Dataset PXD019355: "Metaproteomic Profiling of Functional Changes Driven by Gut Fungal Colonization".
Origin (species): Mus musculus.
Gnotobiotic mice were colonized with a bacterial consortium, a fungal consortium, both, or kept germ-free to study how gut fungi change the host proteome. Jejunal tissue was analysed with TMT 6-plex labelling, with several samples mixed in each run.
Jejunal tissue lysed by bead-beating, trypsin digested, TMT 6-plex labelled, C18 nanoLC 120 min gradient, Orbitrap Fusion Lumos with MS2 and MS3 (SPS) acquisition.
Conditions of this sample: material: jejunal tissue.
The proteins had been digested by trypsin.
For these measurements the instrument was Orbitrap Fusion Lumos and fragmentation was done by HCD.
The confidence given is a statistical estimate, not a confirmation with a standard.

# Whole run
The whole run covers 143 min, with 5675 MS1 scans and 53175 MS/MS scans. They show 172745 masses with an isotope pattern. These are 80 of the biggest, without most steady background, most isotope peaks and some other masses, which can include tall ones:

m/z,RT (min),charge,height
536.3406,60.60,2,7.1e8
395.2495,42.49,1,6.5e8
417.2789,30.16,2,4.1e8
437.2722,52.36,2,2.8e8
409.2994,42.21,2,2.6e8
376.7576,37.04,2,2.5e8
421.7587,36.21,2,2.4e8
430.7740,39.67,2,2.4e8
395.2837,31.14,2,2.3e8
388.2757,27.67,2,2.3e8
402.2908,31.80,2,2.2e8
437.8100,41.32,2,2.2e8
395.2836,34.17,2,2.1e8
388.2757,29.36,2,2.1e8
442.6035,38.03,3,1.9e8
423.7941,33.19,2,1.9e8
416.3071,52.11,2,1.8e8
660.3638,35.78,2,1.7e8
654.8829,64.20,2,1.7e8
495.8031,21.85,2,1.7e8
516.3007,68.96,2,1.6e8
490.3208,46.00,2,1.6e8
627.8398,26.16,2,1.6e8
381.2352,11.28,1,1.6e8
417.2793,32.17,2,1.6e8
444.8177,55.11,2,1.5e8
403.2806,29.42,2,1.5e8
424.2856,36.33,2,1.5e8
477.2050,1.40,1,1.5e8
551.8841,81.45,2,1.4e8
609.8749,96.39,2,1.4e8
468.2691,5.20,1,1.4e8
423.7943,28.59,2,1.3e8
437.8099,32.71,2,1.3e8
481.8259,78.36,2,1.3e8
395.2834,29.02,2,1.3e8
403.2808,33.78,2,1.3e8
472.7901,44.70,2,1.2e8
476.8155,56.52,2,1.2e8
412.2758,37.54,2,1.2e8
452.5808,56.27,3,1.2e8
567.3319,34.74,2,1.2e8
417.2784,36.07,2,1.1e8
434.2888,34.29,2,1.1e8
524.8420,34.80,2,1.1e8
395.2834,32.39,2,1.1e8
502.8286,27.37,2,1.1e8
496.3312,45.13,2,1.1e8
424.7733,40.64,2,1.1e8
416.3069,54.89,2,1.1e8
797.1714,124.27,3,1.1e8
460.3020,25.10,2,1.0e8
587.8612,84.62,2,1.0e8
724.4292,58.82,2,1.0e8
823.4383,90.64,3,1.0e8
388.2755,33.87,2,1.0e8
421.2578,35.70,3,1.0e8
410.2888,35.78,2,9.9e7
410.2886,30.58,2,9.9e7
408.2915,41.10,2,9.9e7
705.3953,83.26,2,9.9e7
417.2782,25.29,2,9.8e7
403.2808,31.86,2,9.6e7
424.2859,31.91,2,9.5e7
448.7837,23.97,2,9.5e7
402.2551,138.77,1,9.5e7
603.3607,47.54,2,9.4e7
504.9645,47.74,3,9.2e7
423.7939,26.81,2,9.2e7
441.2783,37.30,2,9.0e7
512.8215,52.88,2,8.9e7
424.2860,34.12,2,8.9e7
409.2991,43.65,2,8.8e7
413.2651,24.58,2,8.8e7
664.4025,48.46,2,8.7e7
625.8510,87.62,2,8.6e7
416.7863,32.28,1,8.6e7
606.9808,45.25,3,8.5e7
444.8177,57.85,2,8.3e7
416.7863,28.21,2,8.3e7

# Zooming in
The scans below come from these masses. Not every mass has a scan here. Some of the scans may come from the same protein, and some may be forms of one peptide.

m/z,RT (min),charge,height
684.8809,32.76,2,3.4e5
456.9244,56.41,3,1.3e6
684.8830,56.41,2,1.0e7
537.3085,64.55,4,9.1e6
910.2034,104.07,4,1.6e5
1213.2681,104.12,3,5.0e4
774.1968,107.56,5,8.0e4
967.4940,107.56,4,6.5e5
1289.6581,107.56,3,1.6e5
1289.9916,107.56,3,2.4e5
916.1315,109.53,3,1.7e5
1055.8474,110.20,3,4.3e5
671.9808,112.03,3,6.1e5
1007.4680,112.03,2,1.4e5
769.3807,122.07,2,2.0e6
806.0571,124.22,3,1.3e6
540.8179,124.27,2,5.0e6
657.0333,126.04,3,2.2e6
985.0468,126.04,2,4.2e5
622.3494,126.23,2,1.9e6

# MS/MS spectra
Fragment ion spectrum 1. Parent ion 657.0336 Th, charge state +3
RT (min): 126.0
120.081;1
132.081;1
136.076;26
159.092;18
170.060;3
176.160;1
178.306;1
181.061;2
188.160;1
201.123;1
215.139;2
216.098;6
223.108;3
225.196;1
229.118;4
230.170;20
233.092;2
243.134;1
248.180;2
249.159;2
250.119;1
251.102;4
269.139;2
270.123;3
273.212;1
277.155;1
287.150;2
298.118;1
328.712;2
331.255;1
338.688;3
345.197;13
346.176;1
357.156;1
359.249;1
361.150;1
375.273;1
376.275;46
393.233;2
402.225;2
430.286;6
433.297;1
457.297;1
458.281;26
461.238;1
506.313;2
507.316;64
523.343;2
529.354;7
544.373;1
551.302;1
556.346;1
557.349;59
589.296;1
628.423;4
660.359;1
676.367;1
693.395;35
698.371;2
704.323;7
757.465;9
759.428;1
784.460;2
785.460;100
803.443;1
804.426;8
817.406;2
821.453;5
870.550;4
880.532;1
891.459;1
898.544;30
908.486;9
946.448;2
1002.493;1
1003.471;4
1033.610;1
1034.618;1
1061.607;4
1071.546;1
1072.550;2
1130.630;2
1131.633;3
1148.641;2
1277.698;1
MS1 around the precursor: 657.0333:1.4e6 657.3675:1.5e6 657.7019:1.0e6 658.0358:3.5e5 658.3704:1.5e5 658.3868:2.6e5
Suggested sequence: (+229.16)-DLVVELYSQWMK(+229.16)
Certainty: very high
Close rivals: nothing close
Fragment annotation:
136.076,imm Y
159.092,imm W
201.123,int. VE-CO
215.139,int. EL-CO
216.098,int. SQ
223.108,int. YS-CO
229.118,int. VE
230.170,cleaved tag
233.092,int. YS-H2O
243.134,int. EL
249.159,int. LY-CO
251.102,int. YS
277.155,int. LY
338.688,y3-NH3++
345.197,b1
359.249,y1-NH3
376.275,y1
430.286,a2
458.281,b2
507.316,y2
529.354,a3
557.349,b3
676.367,y3-NH3
693.395,y3
757.465,a5
785.460,b5
803.443,y4-H2O
804.426,y4-NH3
821.453,y4
870.550,a6
880.532,b6-H2O
891.459,y5-NH3
898.544,b6
908.486,y5
1033.610,a7
1034.618,a7 iso1
1061.607,b7
1071.546,y6
1072.550,y6 iso1
1130.630,b8-H2O
1148.641,b8

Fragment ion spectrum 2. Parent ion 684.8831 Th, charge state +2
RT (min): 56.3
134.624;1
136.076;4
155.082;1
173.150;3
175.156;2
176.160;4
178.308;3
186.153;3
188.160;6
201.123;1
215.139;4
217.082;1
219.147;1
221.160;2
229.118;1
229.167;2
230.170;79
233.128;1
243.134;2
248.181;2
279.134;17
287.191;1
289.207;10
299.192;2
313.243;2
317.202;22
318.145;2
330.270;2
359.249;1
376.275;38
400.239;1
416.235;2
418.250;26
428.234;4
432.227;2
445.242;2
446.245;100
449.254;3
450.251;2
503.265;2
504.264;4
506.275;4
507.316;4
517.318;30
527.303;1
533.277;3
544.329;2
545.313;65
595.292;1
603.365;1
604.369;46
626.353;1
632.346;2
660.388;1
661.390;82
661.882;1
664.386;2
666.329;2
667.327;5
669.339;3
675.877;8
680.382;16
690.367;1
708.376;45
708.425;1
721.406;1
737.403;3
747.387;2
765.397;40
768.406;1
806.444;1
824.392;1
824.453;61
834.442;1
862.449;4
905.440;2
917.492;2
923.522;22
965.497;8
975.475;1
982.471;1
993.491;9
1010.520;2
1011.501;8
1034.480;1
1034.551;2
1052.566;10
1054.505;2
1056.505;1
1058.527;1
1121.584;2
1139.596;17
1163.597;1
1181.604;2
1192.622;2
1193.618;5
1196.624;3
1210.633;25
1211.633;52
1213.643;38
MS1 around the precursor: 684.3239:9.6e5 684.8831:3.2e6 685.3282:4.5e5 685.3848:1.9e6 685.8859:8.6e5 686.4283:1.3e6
Suggested sequence: (+229.16)-SEVYGPMK(+229.16)
Certainty: very high
Close rivals: nothing close
Fragment annotation:
136.076,imm Y
155.082,int. GP
201.123,int. EV-CO
229.118,int. EV
230.170,cleaved tag
289.207,a1
317.202,b1
318.145,int. YGP
359.249,y1-NH3
376.275,y1
418.250,a2
428.234,b2-H2O
446.245,b2
507.316,y2
517.318,a3
527.303,b3-H2O
545.313,b3
604.369,y3
661.390,y4
675.877,parent-H2O++
680.382,a4
690.367,b4-H2O
708.376,b4
737.403,a5
747.387,b5-H2O
765.397,b5
824.453,y5
862.449,b6
923.522,y6
965.497,a7
975.475,b7-H2O
993.491,b7
1034.551,y7-H2O
1052.566,y7

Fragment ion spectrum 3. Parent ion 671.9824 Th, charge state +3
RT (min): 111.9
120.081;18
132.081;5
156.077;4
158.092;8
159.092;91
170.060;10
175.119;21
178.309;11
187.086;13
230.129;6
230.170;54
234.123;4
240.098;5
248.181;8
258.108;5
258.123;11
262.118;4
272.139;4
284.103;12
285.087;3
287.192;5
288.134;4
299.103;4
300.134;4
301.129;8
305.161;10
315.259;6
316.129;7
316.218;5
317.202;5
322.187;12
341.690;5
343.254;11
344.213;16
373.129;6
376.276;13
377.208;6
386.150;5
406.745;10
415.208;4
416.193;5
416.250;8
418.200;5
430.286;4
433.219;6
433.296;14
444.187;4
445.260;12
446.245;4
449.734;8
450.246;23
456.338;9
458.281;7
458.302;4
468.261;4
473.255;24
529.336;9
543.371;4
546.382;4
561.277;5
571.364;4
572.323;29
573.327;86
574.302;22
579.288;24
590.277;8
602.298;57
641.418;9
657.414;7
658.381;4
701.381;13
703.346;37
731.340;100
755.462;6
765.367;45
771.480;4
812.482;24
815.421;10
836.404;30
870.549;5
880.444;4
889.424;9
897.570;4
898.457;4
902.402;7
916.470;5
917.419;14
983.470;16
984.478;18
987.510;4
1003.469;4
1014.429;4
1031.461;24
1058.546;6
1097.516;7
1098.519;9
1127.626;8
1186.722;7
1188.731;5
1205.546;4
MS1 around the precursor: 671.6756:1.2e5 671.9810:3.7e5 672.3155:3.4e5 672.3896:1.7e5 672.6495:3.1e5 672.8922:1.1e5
Suggested sequence: (+229.16)-GGEEEWNFAWEQFR
Certainty: very high
Close rivals: nothing close
Fragment annotation:
120.081,imm F
158.092,y1-NH3
159.092,imm W
175.119,y1
230.129,int. AW-CO
230.170,cleaved tag
234.123,int. NF-CO
240.098,int. EQ-H2O
258.108,int. EQ
258.123,int. AW
262.118,int. NF
287.192,b1
288.134,int. EW-CO
301.129,int. WN
305.161,y2-NH3
316.129,int. EW
316.218,a2
322.187,y2
344.213,b2
433.219,y3-NH3
444.187,int. WEQ
445.260,a3
450.246,y3
473.255,b3
561.277,y4-H2O
574.302,a4
579.288,y4
602.298,b4
703.346,a5
731.340,b5
765.367,y5
836.404,y6
889.424,a6
917.419,b6
983.470,y7
984.478,y7 iso1
1003.469,a7
1014.429,b7-NH3
1031.461,b7
1097.516,y8
1098.519,y8 iso1

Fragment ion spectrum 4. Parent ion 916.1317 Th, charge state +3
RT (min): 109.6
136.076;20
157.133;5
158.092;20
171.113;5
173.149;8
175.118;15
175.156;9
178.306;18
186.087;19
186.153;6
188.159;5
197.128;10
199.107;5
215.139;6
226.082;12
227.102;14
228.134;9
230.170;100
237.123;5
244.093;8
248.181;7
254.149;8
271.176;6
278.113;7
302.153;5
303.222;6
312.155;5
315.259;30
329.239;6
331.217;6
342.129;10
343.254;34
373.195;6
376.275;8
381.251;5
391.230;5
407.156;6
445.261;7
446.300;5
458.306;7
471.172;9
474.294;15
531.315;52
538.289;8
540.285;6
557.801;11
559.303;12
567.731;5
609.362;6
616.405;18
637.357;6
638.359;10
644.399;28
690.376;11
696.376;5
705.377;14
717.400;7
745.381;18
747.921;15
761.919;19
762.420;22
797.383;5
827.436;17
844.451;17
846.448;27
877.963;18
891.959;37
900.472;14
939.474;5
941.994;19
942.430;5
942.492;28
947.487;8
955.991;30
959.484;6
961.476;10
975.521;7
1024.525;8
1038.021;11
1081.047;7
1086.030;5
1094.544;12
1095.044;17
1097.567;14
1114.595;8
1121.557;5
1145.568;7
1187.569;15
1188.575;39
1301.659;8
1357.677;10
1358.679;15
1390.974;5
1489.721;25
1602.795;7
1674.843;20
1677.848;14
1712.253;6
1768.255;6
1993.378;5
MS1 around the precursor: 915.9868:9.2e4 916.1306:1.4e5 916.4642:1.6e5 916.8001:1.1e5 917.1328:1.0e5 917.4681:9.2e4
Suggested sequence: (+229.16)-TNNWVNRPPTLMEQYNEINAI
Certainty: very high
Close rivals: nothing close
Fragment annotation:
136.076,imm Y
230.170,cleaved tag
303.222,a1
331.217,b1
407.156,int. YNE
445.261,b2
540.285,int. PPTLM
557.801,b7++
559.303,b3
696.376,b10-H2O++
705.377,b10++
745.381,b4
761.919,b11++
762.420,b11++ iso1
827.436,b12++
844.451,b5
891.959,b13++
955.991,b14++
1086.030,b16-NH3++
1094.544,b16++
1095.044,b16++ iso1
1097.567,b7-NH3
1114.595,b7

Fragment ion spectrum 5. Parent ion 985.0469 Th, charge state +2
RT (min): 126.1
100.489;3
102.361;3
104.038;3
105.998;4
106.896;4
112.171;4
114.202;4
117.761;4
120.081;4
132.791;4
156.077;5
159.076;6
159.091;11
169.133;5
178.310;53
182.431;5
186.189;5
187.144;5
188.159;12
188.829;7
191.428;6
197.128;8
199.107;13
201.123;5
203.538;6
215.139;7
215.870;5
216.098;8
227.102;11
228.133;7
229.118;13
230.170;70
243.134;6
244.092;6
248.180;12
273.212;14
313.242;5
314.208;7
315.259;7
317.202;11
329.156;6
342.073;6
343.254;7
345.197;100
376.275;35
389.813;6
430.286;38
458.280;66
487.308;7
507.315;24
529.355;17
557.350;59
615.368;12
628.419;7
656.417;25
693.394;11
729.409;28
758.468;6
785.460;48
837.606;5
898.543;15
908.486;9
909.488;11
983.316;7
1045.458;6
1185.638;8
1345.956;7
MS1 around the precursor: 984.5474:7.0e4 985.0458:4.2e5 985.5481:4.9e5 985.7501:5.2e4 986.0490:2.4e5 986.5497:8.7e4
Same neutral mass as scan 1, in a different charge state and at about the same time. Recurring here: scan 1's b2, b3, b5, b6, y1, y2, y3 and y5.
Suggested sequence: (+229.16)-DLVVELYSQWMK(+229.16)
Certainty: very high
Close rivals: nothing close
Fragment annotation:
159.091,imm W
201.123,int. VE-CO
215.139,int. EL-CO
216.098,int. SQ
229.118,int. VE
230.170,cleaved tag
243.134,int. EL
317.202,a1
345.197,b1
376.275,y1
430.286,a2
458.280,b2
507.315,y2
529.355,a3
557.350,b3
628.419,a4
656.417,b4
693.394,y3
785.460,b5
898.543,b6
908.486,y5

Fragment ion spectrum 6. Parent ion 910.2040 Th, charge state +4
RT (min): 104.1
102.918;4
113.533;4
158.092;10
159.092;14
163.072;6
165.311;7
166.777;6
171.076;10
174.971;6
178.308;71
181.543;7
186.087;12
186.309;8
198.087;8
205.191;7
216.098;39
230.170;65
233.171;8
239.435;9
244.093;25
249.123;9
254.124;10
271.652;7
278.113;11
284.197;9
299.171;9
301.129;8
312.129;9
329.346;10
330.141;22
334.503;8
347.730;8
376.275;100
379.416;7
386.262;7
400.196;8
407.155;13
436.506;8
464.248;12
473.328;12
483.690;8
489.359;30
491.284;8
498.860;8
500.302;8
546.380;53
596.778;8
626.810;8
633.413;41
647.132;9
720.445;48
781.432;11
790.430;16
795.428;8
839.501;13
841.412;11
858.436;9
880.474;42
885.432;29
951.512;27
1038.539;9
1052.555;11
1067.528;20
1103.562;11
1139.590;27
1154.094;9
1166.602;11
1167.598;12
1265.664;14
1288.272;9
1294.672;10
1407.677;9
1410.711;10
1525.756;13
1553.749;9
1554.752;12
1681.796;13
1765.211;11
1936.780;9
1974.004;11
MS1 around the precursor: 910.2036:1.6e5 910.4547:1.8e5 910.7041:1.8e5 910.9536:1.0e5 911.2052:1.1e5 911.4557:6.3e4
Suggested sequence: TNNWVNRPPTLMEQYNEINAISTAC(+57.02)SSGLK(+229.16)
Certainty: high
Close rivals: nothing close
Fragment annotation:
158.092,int. NA-CO
159.092,imm W
186.087,int. NA
198.087,b2-H2O
216.098,b2
230.170,cleaved tag
244.093,int. NE
278.113,int. YN
299.171,int. INA
301.129,int. NW
312.129,b3-H2O
330.141,b3
376.275,y1
400.196,int. NWV
407.155,int. YNE
489.359,y2
546.380,y3
633.413,y4
720.445,y5
841.412,b14++
880.474,y6
885.432,b7
951.512,y7
1052.555,y8
1103.562,y27+++
1139.590,y9
1407.677,b12-NH3
1525.756,a13
1553.749,b13
1554.752,b13 iso1
1681.796,b14

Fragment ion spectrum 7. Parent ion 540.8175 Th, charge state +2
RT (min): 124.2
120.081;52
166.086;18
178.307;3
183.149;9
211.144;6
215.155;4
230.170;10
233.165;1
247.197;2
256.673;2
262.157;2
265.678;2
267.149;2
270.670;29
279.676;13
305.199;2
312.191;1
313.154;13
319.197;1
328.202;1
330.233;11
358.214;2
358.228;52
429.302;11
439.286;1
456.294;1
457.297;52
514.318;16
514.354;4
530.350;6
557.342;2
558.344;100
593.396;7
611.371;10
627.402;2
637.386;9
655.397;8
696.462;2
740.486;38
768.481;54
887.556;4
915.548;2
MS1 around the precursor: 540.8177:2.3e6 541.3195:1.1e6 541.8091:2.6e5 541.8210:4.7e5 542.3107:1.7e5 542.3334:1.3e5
Suggested sequence: (+229.16)-QVTPLFF
Certainty: very high
Close rivals: nothing close
Fragment annotation:
120.081,imm F
166.086,y1
183.149,int. PL-CO
211.144,int. PL
230.170,cleaved tag
312.191,int. TPL
313.154,y2
330.233,a1
358.214,int. PLF
358.228,b1
429.302,a2
439.286,b2-H2O
457.297,b2
530.350,a3
558.344,b3
627.402,a4
637.386,b4-H2O
655.397,b4
740.486,a5
768.481,b5
887.556,a6
915.548,b6

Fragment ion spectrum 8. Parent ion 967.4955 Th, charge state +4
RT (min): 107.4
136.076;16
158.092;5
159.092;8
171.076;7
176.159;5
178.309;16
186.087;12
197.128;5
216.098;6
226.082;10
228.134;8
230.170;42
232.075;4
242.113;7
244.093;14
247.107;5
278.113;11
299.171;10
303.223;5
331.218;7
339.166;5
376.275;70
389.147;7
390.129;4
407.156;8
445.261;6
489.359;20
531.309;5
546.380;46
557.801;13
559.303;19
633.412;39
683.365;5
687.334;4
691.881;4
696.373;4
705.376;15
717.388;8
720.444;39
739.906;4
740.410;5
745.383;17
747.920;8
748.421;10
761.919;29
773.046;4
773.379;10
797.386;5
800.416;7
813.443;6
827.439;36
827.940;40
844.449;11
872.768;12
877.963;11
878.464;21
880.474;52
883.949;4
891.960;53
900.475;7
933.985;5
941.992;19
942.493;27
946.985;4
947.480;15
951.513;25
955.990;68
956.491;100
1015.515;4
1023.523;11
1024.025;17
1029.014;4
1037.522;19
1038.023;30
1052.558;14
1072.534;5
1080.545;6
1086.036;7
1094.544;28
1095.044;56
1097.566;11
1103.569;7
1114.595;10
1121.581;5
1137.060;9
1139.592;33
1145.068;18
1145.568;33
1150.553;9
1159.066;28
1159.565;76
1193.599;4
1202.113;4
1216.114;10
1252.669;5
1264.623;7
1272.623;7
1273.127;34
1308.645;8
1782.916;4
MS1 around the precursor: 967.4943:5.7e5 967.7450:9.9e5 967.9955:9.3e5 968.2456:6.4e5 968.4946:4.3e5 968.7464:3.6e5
Relative to scan 6, this peptide measures about 229.17 Da heavier. Recurring here: that scan's y2, y3, y4, y5, y6, y7, y8 and y9. Shifted by that mass, divided by the ion's charge: scan 6's b2 to 445.261, b3 to 559.303, b7 to 1114.595, b13 to 1782.916, b14++ to 955.990.
Suggested sequence: (+229.16)-TNNWVNRPPTLMEQYNEINAISTAC(+57.02)SSGLK(+229.16)
Certainty: very high
Close rivals: nothing close
Fragment annotation:
136.076,imm Y
158.092,int. NA-CO
159.092,imm W
186.087,int. NA
216.098,int. NE-CO
226.082,int. NE-H2O
228.134,int. IN
230.170,cleaved tag
232.075,int. AC(+57.02)
244.093,int. NE
278.113,int. YN
299.171,int. INA
303.223,a1
331.218,b1
376.275,y1
389.147,int. MEQ
407.156,int. YNE
445.261,b2
489.359,y2
531.309,a3
546.380,y3
557.801,b7++
559.303,b3
633.412,y4
696.373,b10-H2O++
705.376,b10++
717.388,a4
720.444,y5
745.383,b4
761.919,b11++
827.439,b12++
827.940,b12++ iso1
844.449,b5
880.474,y6
891.960,b13++
946.985,b14-H2O++
947.480,b14-NH3++
951.513,y7
955.990,b14++
956.491,b14++ iso1
1029.014,b15-NH3++
1037.522,b15++
1038.023,b15++ iso1
1052.558,y8
1086.036,b16-NH3++
1094.544,b16++
1095.044,b16++ iso1
1097.566,b7-NH3
1114.595,b7
1121.581,y9-H2O
1139.592,y9
1150.553,b17-NH3++
1159.066,b17++
1159.565,b17++ iso1
1252.669,y10
1272.623,b19++
1782.916,b13

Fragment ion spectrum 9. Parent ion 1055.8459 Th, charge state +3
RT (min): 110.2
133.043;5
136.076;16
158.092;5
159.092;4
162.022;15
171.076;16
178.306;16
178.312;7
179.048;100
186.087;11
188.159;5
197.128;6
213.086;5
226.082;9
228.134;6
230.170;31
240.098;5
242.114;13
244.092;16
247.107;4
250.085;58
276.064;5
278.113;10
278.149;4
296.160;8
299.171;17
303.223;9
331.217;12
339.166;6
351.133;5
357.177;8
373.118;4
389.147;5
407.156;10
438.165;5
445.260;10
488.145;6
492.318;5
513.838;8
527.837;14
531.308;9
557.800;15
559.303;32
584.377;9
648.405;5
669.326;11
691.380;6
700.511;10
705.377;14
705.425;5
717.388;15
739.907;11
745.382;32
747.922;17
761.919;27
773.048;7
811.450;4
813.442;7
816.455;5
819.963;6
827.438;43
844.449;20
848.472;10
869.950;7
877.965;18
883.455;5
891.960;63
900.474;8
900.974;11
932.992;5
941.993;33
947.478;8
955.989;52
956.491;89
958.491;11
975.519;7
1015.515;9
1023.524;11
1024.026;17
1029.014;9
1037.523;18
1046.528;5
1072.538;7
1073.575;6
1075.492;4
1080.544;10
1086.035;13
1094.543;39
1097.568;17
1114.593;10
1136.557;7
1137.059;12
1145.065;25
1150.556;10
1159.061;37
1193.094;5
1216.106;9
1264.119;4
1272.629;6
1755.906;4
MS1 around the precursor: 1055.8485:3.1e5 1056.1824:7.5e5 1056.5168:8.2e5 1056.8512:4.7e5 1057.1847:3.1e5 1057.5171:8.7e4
Relative to scan 4, the neutral mass is about 419.14 Da heavier. The peaks in common include scan 4's b7, b7++, b10++, b11++, b12++, b13++, b14++ and b16++.
Suggested sequence: (+229.16)-TNNWVNRPPTLMEQYNEINAISTAC(+57.02)
Certainty: very high
Close rivals: nothing close
Fragment annotation:
133.043,imm C(cam)
136.076,imm Y
158.092,int. NA-CO
159.092,imm W
179.048,y1
186.087,int. NA
226.082,int. NE-H2O
228.134,int. IN
230.170,cleaved tag
244.092,int. NE
250.085,y2
278.113,int. YN
278.149,int. PPT-H2O
296.160,int. PPT
299.171,int. INA
303.223,a1
331.217,b1
339.166,int. NEI-H2O
351.133,y3
357.177,int. NEI
389.147,int. MEQ
407.156,int. YNE
438.165,y4
445.260,b2
531.308,a3
557.800,b7++
559.303,b3
669.326,int. PPTLME
705.377,b10++
717.388,a4
745.382,b4
761.919,b11++
816.455,a5
827.438,b12++
844.449,b5
883.455,b13-NH3++
891.960,b13++
947.478,b14-NH3++
955.989,b14++
956.491,b14++ iso1
958.491,b6
1029.014,b15-NH3++
1037.523,b15++
1086.035,b16-NH3++
1094.543,b16++
1097.568,b7-NH3
1114.593,b7
1150.556,b17-NH3++
1159.061,b17++
1264.119,b19-NH3++
1272.629,b19++

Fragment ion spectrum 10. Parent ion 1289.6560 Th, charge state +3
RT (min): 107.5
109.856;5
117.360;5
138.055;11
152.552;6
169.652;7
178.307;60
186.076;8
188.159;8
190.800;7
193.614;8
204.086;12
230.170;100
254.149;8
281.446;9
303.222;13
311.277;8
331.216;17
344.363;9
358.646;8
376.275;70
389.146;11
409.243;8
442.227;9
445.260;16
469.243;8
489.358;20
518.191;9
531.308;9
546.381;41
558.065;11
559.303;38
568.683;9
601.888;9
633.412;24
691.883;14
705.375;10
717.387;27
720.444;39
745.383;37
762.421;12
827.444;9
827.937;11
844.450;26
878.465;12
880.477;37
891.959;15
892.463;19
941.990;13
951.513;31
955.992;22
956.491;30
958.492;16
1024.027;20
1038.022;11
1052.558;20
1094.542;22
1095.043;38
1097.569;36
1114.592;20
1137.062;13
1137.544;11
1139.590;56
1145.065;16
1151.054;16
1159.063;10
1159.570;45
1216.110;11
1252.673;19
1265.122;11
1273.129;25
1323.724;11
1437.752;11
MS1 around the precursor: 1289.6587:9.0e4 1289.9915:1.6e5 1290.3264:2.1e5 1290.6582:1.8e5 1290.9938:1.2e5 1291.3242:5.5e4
The same neutral mass as scan 8, in a different charge state and at about the same time. Recurring here: that scan's y3, y4, y5, y6, y7, y8, y9 and y10.
Suggested sequence: (+229.16)-TNNWVNRPPTLMEQYNEINAISTAC(+57.02)SSGLK(+229.16)
Certainty: very high
Close rivals: nothing close
Fragment annotation:
230.170,cleaved tag
303.222,a1
331.216,b1
376.275,y1
389.146,int. MEQ
409.243,int. PPTL
445.260,b2
489.358,y2
531.308,a3
546.381,y3
559.303,b3
633.412,y4
705.375,b10++
717.387,a4
720.444,y5
745.383,b4
827.444,b12++
844.450,b5
880.477,y6
891.959,b13++
892.463,b13++ iso1
951.513,y7
955.992,b14++
956.491,b14++ iso1
958.492,b6
1052.558,y8
1094.542,b16++
1095.043,b16++ iso1
1097.569,b7-NH3
1114.592,b7
1139.590,y9
1159.063,b17++
1252.673,y10
1437.752,y12

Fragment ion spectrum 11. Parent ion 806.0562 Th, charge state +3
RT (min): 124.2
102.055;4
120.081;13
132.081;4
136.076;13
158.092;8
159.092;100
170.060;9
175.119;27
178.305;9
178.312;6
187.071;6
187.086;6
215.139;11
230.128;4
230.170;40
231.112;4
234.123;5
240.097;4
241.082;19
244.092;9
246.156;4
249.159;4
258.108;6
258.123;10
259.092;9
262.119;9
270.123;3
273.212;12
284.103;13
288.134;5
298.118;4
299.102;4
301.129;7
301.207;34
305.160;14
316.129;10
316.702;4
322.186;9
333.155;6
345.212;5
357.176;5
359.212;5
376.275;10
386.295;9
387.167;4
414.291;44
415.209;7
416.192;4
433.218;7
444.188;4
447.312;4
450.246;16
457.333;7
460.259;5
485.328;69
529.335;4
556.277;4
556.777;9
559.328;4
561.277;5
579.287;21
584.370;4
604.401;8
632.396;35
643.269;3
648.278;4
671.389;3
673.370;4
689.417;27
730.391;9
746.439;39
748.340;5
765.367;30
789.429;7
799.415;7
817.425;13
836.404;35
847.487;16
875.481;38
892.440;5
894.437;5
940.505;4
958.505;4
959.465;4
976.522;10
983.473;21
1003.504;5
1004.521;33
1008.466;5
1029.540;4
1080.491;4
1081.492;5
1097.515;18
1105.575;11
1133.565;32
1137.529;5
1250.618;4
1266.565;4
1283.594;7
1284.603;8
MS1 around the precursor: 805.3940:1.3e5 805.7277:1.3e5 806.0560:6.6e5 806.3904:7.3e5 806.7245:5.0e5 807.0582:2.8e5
Compared with scan 3, the neutral mass is about 402.22 Da heavier. The peaks in common include that scan's y1, y2, y3, y4, y5, y6, y7 and y8. Moved by the same mass: that scan's b1 to 689.417 (b5 here), b2 to 746.439 (b6 here), b3 to 875.481 (b7 here), b4 to 1004.521 (b8 here), b5 to 1133.565 (b9 here).
Suggested sequence: (+229.16)-AIAFGGEEEWNFAWEQFR
Certainty: very high
Close rivals: nothing close
Fragment annotation:
102.055,imm E
120.081,imm F
158.092,y1-NH3
159.092,imm W
175.119,y1
187.071,int. GE
230.128,int. AW-CO
230.170,cleaved tag
234.123,int. NF-CO
240.097,int. EQ-H2O
241.082,int. EE-H2O
244.092,int. GGE
258.108,int. EQ
258.123,int. AW
259.092,int. EE
262.119,int. NF
273.212,a1
288.134,int. EW-CO
298.118,int. EW-H2O
301.129,int. WN
301.207,b1
305.160,y2-NH3
316.129,int. EW
322.186,y2
333.155,int. NFA
386.295,a2
387.167,int. AWE
414.291,b2
433.218,y3-NH3
444.188,int. WEQ
450.246,y3
457.333,a3
485.328,b3
561.277,y4-H2O
579.287,y4
604.401,a4
632.396,b4
689.417,b5
746.439,b6
748.340,y5-NH3
765.367,y5
836.404,y6
847.487,a7
875.481,b7
983.473,y7
1004.521,b8
1080.491,y8-NH3
1081.492,y8-NH3 iso1
1097.515,y8
1105.575,a9
1133.565,b9
1266.565,y9-NH3
1283.594,y9
1284.603,y9 iso1

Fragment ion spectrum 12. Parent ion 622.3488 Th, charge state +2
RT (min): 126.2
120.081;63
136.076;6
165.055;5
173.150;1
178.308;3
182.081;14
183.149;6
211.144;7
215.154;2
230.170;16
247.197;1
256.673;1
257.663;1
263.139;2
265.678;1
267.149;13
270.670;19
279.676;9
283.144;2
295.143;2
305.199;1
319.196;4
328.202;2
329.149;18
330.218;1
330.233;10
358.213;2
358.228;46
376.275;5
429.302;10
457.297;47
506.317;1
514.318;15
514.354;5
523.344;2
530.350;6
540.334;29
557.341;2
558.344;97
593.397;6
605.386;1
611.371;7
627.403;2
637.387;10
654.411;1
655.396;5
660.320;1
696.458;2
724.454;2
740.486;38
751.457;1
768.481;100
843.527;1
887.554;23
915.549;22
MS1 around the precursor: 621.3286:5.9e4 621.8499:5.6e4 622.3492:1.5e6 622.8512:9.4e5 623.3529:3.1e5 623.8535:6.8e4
Against scan 7, this peptide measures about 163.06 Da heavier. Shared peaks include that scan's b1, b2, b3, b4, b5 and b6. Shifted by that mass: scan 7's y1 to 329.149 (y2 here).
Suggested sequence: (+229.16)-QVTPLFFY
Certainty: very high
Close rivals: nothing close
Fragment annotation:
120.081,imm F
136.076,imm Y
182.081,y1
183.149,int. PL-CO
211.144,int. PL
230.170,cleaved tag
267.149,int. FF-CO
295.143,int. FF
329.149,y2
330.233,a1
358.213,int. PLF
358.228,b1
429.302,a2
457.297,b2
530.350,a3
540.334,b3-H2O
558.344,b3
627.403,a4
637.387,b4-H2O
655.396,b4
740.486,a5
751.457,b5-NH3
768.481,b5
887.554,a6
915.549,b6

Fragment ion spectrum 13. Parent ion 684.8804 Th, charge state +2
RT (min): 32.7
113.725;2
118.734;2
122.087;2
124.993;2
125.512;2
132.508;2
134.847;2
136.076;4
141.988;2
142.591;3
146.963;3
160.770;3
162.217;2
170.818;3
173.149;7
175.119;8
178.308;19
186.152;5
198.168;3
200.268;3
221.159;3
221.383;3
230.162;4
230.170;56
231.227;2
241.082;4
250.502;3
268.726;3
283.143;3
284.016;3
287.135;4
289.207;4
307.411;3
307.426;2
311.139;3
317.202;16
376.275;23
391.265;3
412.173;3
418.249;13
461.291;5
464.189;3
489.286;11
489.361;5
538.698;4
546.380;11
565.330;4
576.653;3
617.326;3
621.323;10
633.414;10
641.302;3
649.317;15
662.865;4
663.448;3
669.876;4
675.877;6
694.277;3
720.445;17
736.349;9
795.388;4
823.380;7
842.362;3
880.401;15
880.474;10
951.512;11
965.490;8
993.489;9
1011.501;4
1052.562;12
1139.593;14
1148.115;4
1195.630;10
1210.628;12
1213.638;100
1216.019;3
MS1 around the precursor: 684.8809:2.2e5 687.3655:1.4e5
Relative to scan 6, the neutral mass is about 2269.04 Da lighter. Recurring here: that scan's y1, y2, y3, y4, y5, y6, y7 and y8.
Suggested sequence: (+229.16)-STAC(+57.02)SSGLK(+229.16)
Certainty: very high
Close rivals: nothing close
Fragment annotation:
230.170,cleaved tag
289.207,a1
317.202,b1
376.275,y1
418.249,b2
461.291,a3
489.286,b3
489.361,y2
546.380,y3
621.323,a4
633.414,y4
649.317,b4
675.877,parent-H2O++
720.445,y5
736.349,b5
795.388,a6
823.380,b6
880.401,b7
880.474,y6
951.512,y7
965.490,a8
993.489,b8
1052.562,y8

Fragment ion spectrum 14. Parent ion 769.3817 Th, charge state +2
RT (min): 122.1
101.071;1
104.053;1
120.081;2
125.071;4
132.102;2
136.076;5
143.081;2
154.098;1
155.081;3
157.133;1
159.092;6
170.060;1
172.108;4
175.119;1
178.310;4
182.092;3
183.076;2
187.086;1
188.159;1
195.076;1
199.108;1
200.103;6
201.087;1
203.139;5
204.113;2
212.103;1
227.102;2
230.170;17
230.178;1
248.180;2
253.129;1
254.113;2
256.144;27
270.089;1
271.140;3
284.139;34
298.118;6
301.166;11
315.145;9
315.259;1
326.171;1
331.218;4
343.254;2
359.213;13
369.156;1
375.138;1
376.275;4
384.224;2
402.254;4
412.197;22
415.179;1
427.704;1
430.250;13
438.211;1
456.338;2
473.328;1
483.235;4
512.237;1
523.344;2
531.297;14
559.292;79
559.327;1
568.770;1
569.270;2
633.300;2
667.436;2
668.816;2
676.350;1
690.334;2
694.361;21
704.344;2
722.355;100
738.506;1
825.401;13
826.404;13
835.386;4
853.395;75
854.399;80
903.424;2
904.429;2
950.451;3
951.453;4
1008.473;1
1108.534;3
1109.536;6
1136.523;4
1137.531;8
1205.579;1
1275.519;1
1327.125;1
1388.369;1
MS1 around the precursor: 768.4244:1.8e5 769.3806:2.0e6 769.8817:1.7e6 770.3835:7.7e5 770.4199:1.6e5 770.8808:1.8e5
Suggested sequence: (+229.16)-EAEYMPWQAAL
Certainty: very high
Close rivals: nothing close
Fragment annotation:
101.071,imm Q
104.053,imm M
132.102,y1
136.076,imm Y
143.081,int. AA
159.092,imm W
172.108,int. QA-CO
183.076,int. AE-H2O
200.103,int. QA
201.087,int. AE
203.139,y2
230.170,cleaved tag
256.144,int. PW-CO
271.140,int. QAA
284.139,int. PW
315.145,int. WQ
331.218,a1
359.213,b1
384.224,y4-H2O
402.254,a2
412.197,int. PWQ
415.179,int. MPW
430.250,b2
483.235,int. PWQA
531.297,a3
559.292,b3
694.361,a4
704.344,b4-H2O
722.355,b4
825.401,a5
835.386,b5-H2O
853.395,b5
854.399,b5 iso1
950.451,b6
1108.534,a7
1136.523,b7

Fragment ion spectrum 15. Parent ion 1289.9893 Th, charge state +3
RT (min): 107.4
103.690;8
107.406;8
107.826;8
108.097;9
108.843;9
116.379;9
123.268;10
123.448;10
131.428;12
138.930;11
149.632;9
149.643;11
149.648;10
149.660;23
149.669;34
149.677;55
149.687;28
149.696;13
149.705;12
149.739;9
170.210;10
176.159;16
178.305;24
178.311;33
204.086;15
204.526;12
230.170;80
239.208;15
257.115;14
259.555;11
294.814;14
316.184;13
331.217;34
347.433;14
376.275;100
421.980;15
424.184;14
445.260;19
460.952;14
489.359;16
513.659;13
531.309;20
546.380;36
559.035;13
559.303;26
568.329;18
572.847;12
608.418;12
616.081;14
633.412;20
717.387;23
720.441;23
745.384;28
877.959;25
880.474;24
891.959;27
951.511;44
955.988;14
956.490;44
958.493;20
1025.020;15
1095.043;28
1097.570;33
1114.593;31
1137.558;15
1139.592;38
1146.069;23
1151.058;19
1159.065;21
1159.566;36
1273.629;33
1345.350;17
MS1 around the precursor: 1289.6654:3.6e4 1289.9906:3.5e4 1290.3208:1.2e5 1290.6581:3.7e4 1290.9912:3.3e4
Suggested sequence: (+229.16)-TNNWVNRPPTLMEQYNEINAISTAC(+57.02)SSGLK(+229.16) via the M+1 peak
Certainty: high
Close rivals: (+229.16)-TNNWVNRPPTLMEQYN(+0.98)EINAISTAC(+57.02)SSGLK(+229.16) [very low]
Fragment annotation under the best match:
230.170,cleaved tag
331.217,b1
376.275,y1
445.260,b2
489.359,y2
531.309,a3
546.380,y3
559.303,b3
633.412,y4
717.387,a4
720.441,y5
745.384,b4
880.474,y6
891.959,b13++
951.511,y7
955.988,b14++
956.490,b14++ iso1
958.493,b6
1097.570,b7-NH3
1114.593,b7
1139.592,y9
1159.065,b17++
1159.566,b17++ iso1

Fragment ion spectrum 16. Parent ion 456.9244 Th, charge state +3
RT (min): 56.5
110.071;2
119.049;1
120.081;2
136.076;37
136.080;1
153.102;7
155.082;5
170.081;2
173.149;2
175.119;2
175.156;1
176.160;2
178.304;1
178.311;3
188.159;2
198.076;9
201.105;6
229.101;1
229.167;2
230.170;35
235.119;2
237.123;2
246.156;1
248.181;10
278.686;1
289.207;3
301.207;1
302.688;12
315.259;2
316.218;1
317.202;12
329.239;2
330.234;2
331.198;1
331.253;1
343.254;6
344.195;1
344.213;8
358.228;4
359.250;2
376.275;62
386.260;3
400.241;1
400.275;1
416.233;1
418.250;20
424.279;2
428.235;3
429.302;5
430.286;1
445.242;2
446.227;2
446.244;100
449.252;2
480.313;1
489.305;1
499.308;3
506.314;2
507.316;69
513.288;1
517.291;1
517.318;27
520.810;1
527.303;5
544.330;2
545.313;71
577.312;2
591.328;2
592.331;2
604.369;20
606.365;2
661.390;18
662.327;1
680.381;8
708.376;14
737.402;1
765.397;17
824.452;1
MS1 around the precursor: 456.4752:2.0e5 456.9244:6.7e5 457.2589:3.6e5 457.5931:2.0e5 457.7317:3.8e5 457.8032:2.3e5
The same neutral mass as scan 2, in a different charge state and at about the same time. Recurring here: that scan's b3, b4, b5, y1, y2, y3, y4 and y5.
Suggested sequence: (+229.16)-SEVYGPMK(+229.16)
Certainty: very high
Close rivals: nothing close
Fragment annotation:
136.076,imm Y
155.082,int. GP
201.105,int. PM-CO
229.101,int. PM
230.170,cleaved tag
289.207,a1
302.688,y3++
317.202,b1
331.198,y4++
359.250,y1-NH3
376.275,y1
418.250,a2
428.235,b2-H2O
446.244,b2
489.305,y2-H2O
507.316,y2
517.318,a3
527.303,b3-H2O
545.313,b3
604.369,y3
661.390,y4
680.381,a4
708.376,b4
737.402,a5
765.397,b5
824.452,y5

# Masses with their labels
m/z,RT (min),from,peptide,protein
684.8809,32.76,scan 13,(+229.16)-STAC(+57.02)SSGLK(+229.16),Anpep
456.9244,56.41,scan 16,(+229.16)-SEVYGPMK(+229.16),Anpep
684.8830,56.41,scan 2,(+229.16)-SEVYGPMK(+229.16),Anpep
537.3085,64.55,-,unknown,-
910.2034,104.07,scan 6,TNNWVNRPPTLMEQYNEINAISTAC(+57.02)SSGLK(+229.16),Anpep
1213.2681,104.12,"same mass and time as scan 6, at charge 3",TNNWVNRPPTLMEQYNEINAISTAC(+57.02)SSGLK(+229.16),Anpep
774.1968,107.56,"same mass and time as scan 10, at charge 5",(+229.16)-TNNWVNRPPTLMEQYNEINAISTAC(+57.02)SSGLK(+229.16),Anpep
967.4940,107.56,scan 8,(+229.16)-TNNWVNRPPTLMEQYNEINAISTAC(+57.02)SSGLK(+229.16),Anpep
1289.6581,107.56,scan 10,(+229.16)-TNNWVNRPPTLMEQYNEINAISTAC(+57.02)SSGLK(+229.16),Anpep
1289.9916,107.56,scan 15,(+229.16)-TNNWVNRPPTLMEQYNEINAISTAC(+57.02)SSGLK(+229.16) via the M+1 peak,Anpep
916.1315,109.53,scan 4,(+229.16)-TNNWVNRPPTLMEQYNEINAI,Anpep
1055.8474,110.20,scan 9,(+229.16)-TNNWVNRPPTLMEQYNEINAISTAC(+57.02),Anpep
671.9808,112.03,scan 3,(+229.16)-GGEEEWNFAWEQFR,Anpep
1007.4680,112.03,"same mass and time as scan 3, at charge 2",(+229.16)-GGEEEWNFAWEQFR,Anpep
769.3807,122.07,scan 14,(+229.16)-EAEYMPWQAAL,Anpep
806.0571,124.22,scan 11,(+229.16)-AIAFGGEEEWNFAWEQFR,Anpep
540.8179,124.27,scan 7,(+229.16)-QVTPLFF,Anpep
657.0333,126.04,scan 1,(+229.16)-DLVVELYSQWMK(+229.16),Anpep
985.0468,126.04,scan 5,(+229.16)-DLVVELYSQWMK(+229.16),Anpep
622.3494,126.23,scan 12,(+229.16)-QVTPLFFY,Anpep

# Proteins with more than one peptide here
- Scans 1, 2, 3, 4, 5, 6, 7, 8, 9, 10, 11, 12, 13, 14, 15 and 16: 11 peptides of Aminopeptidase N (Anpep, P97449). These scans cover residues 688-698, 711-718, 724-731, 736-765, 769-780 and 799-816 of its 966 residues.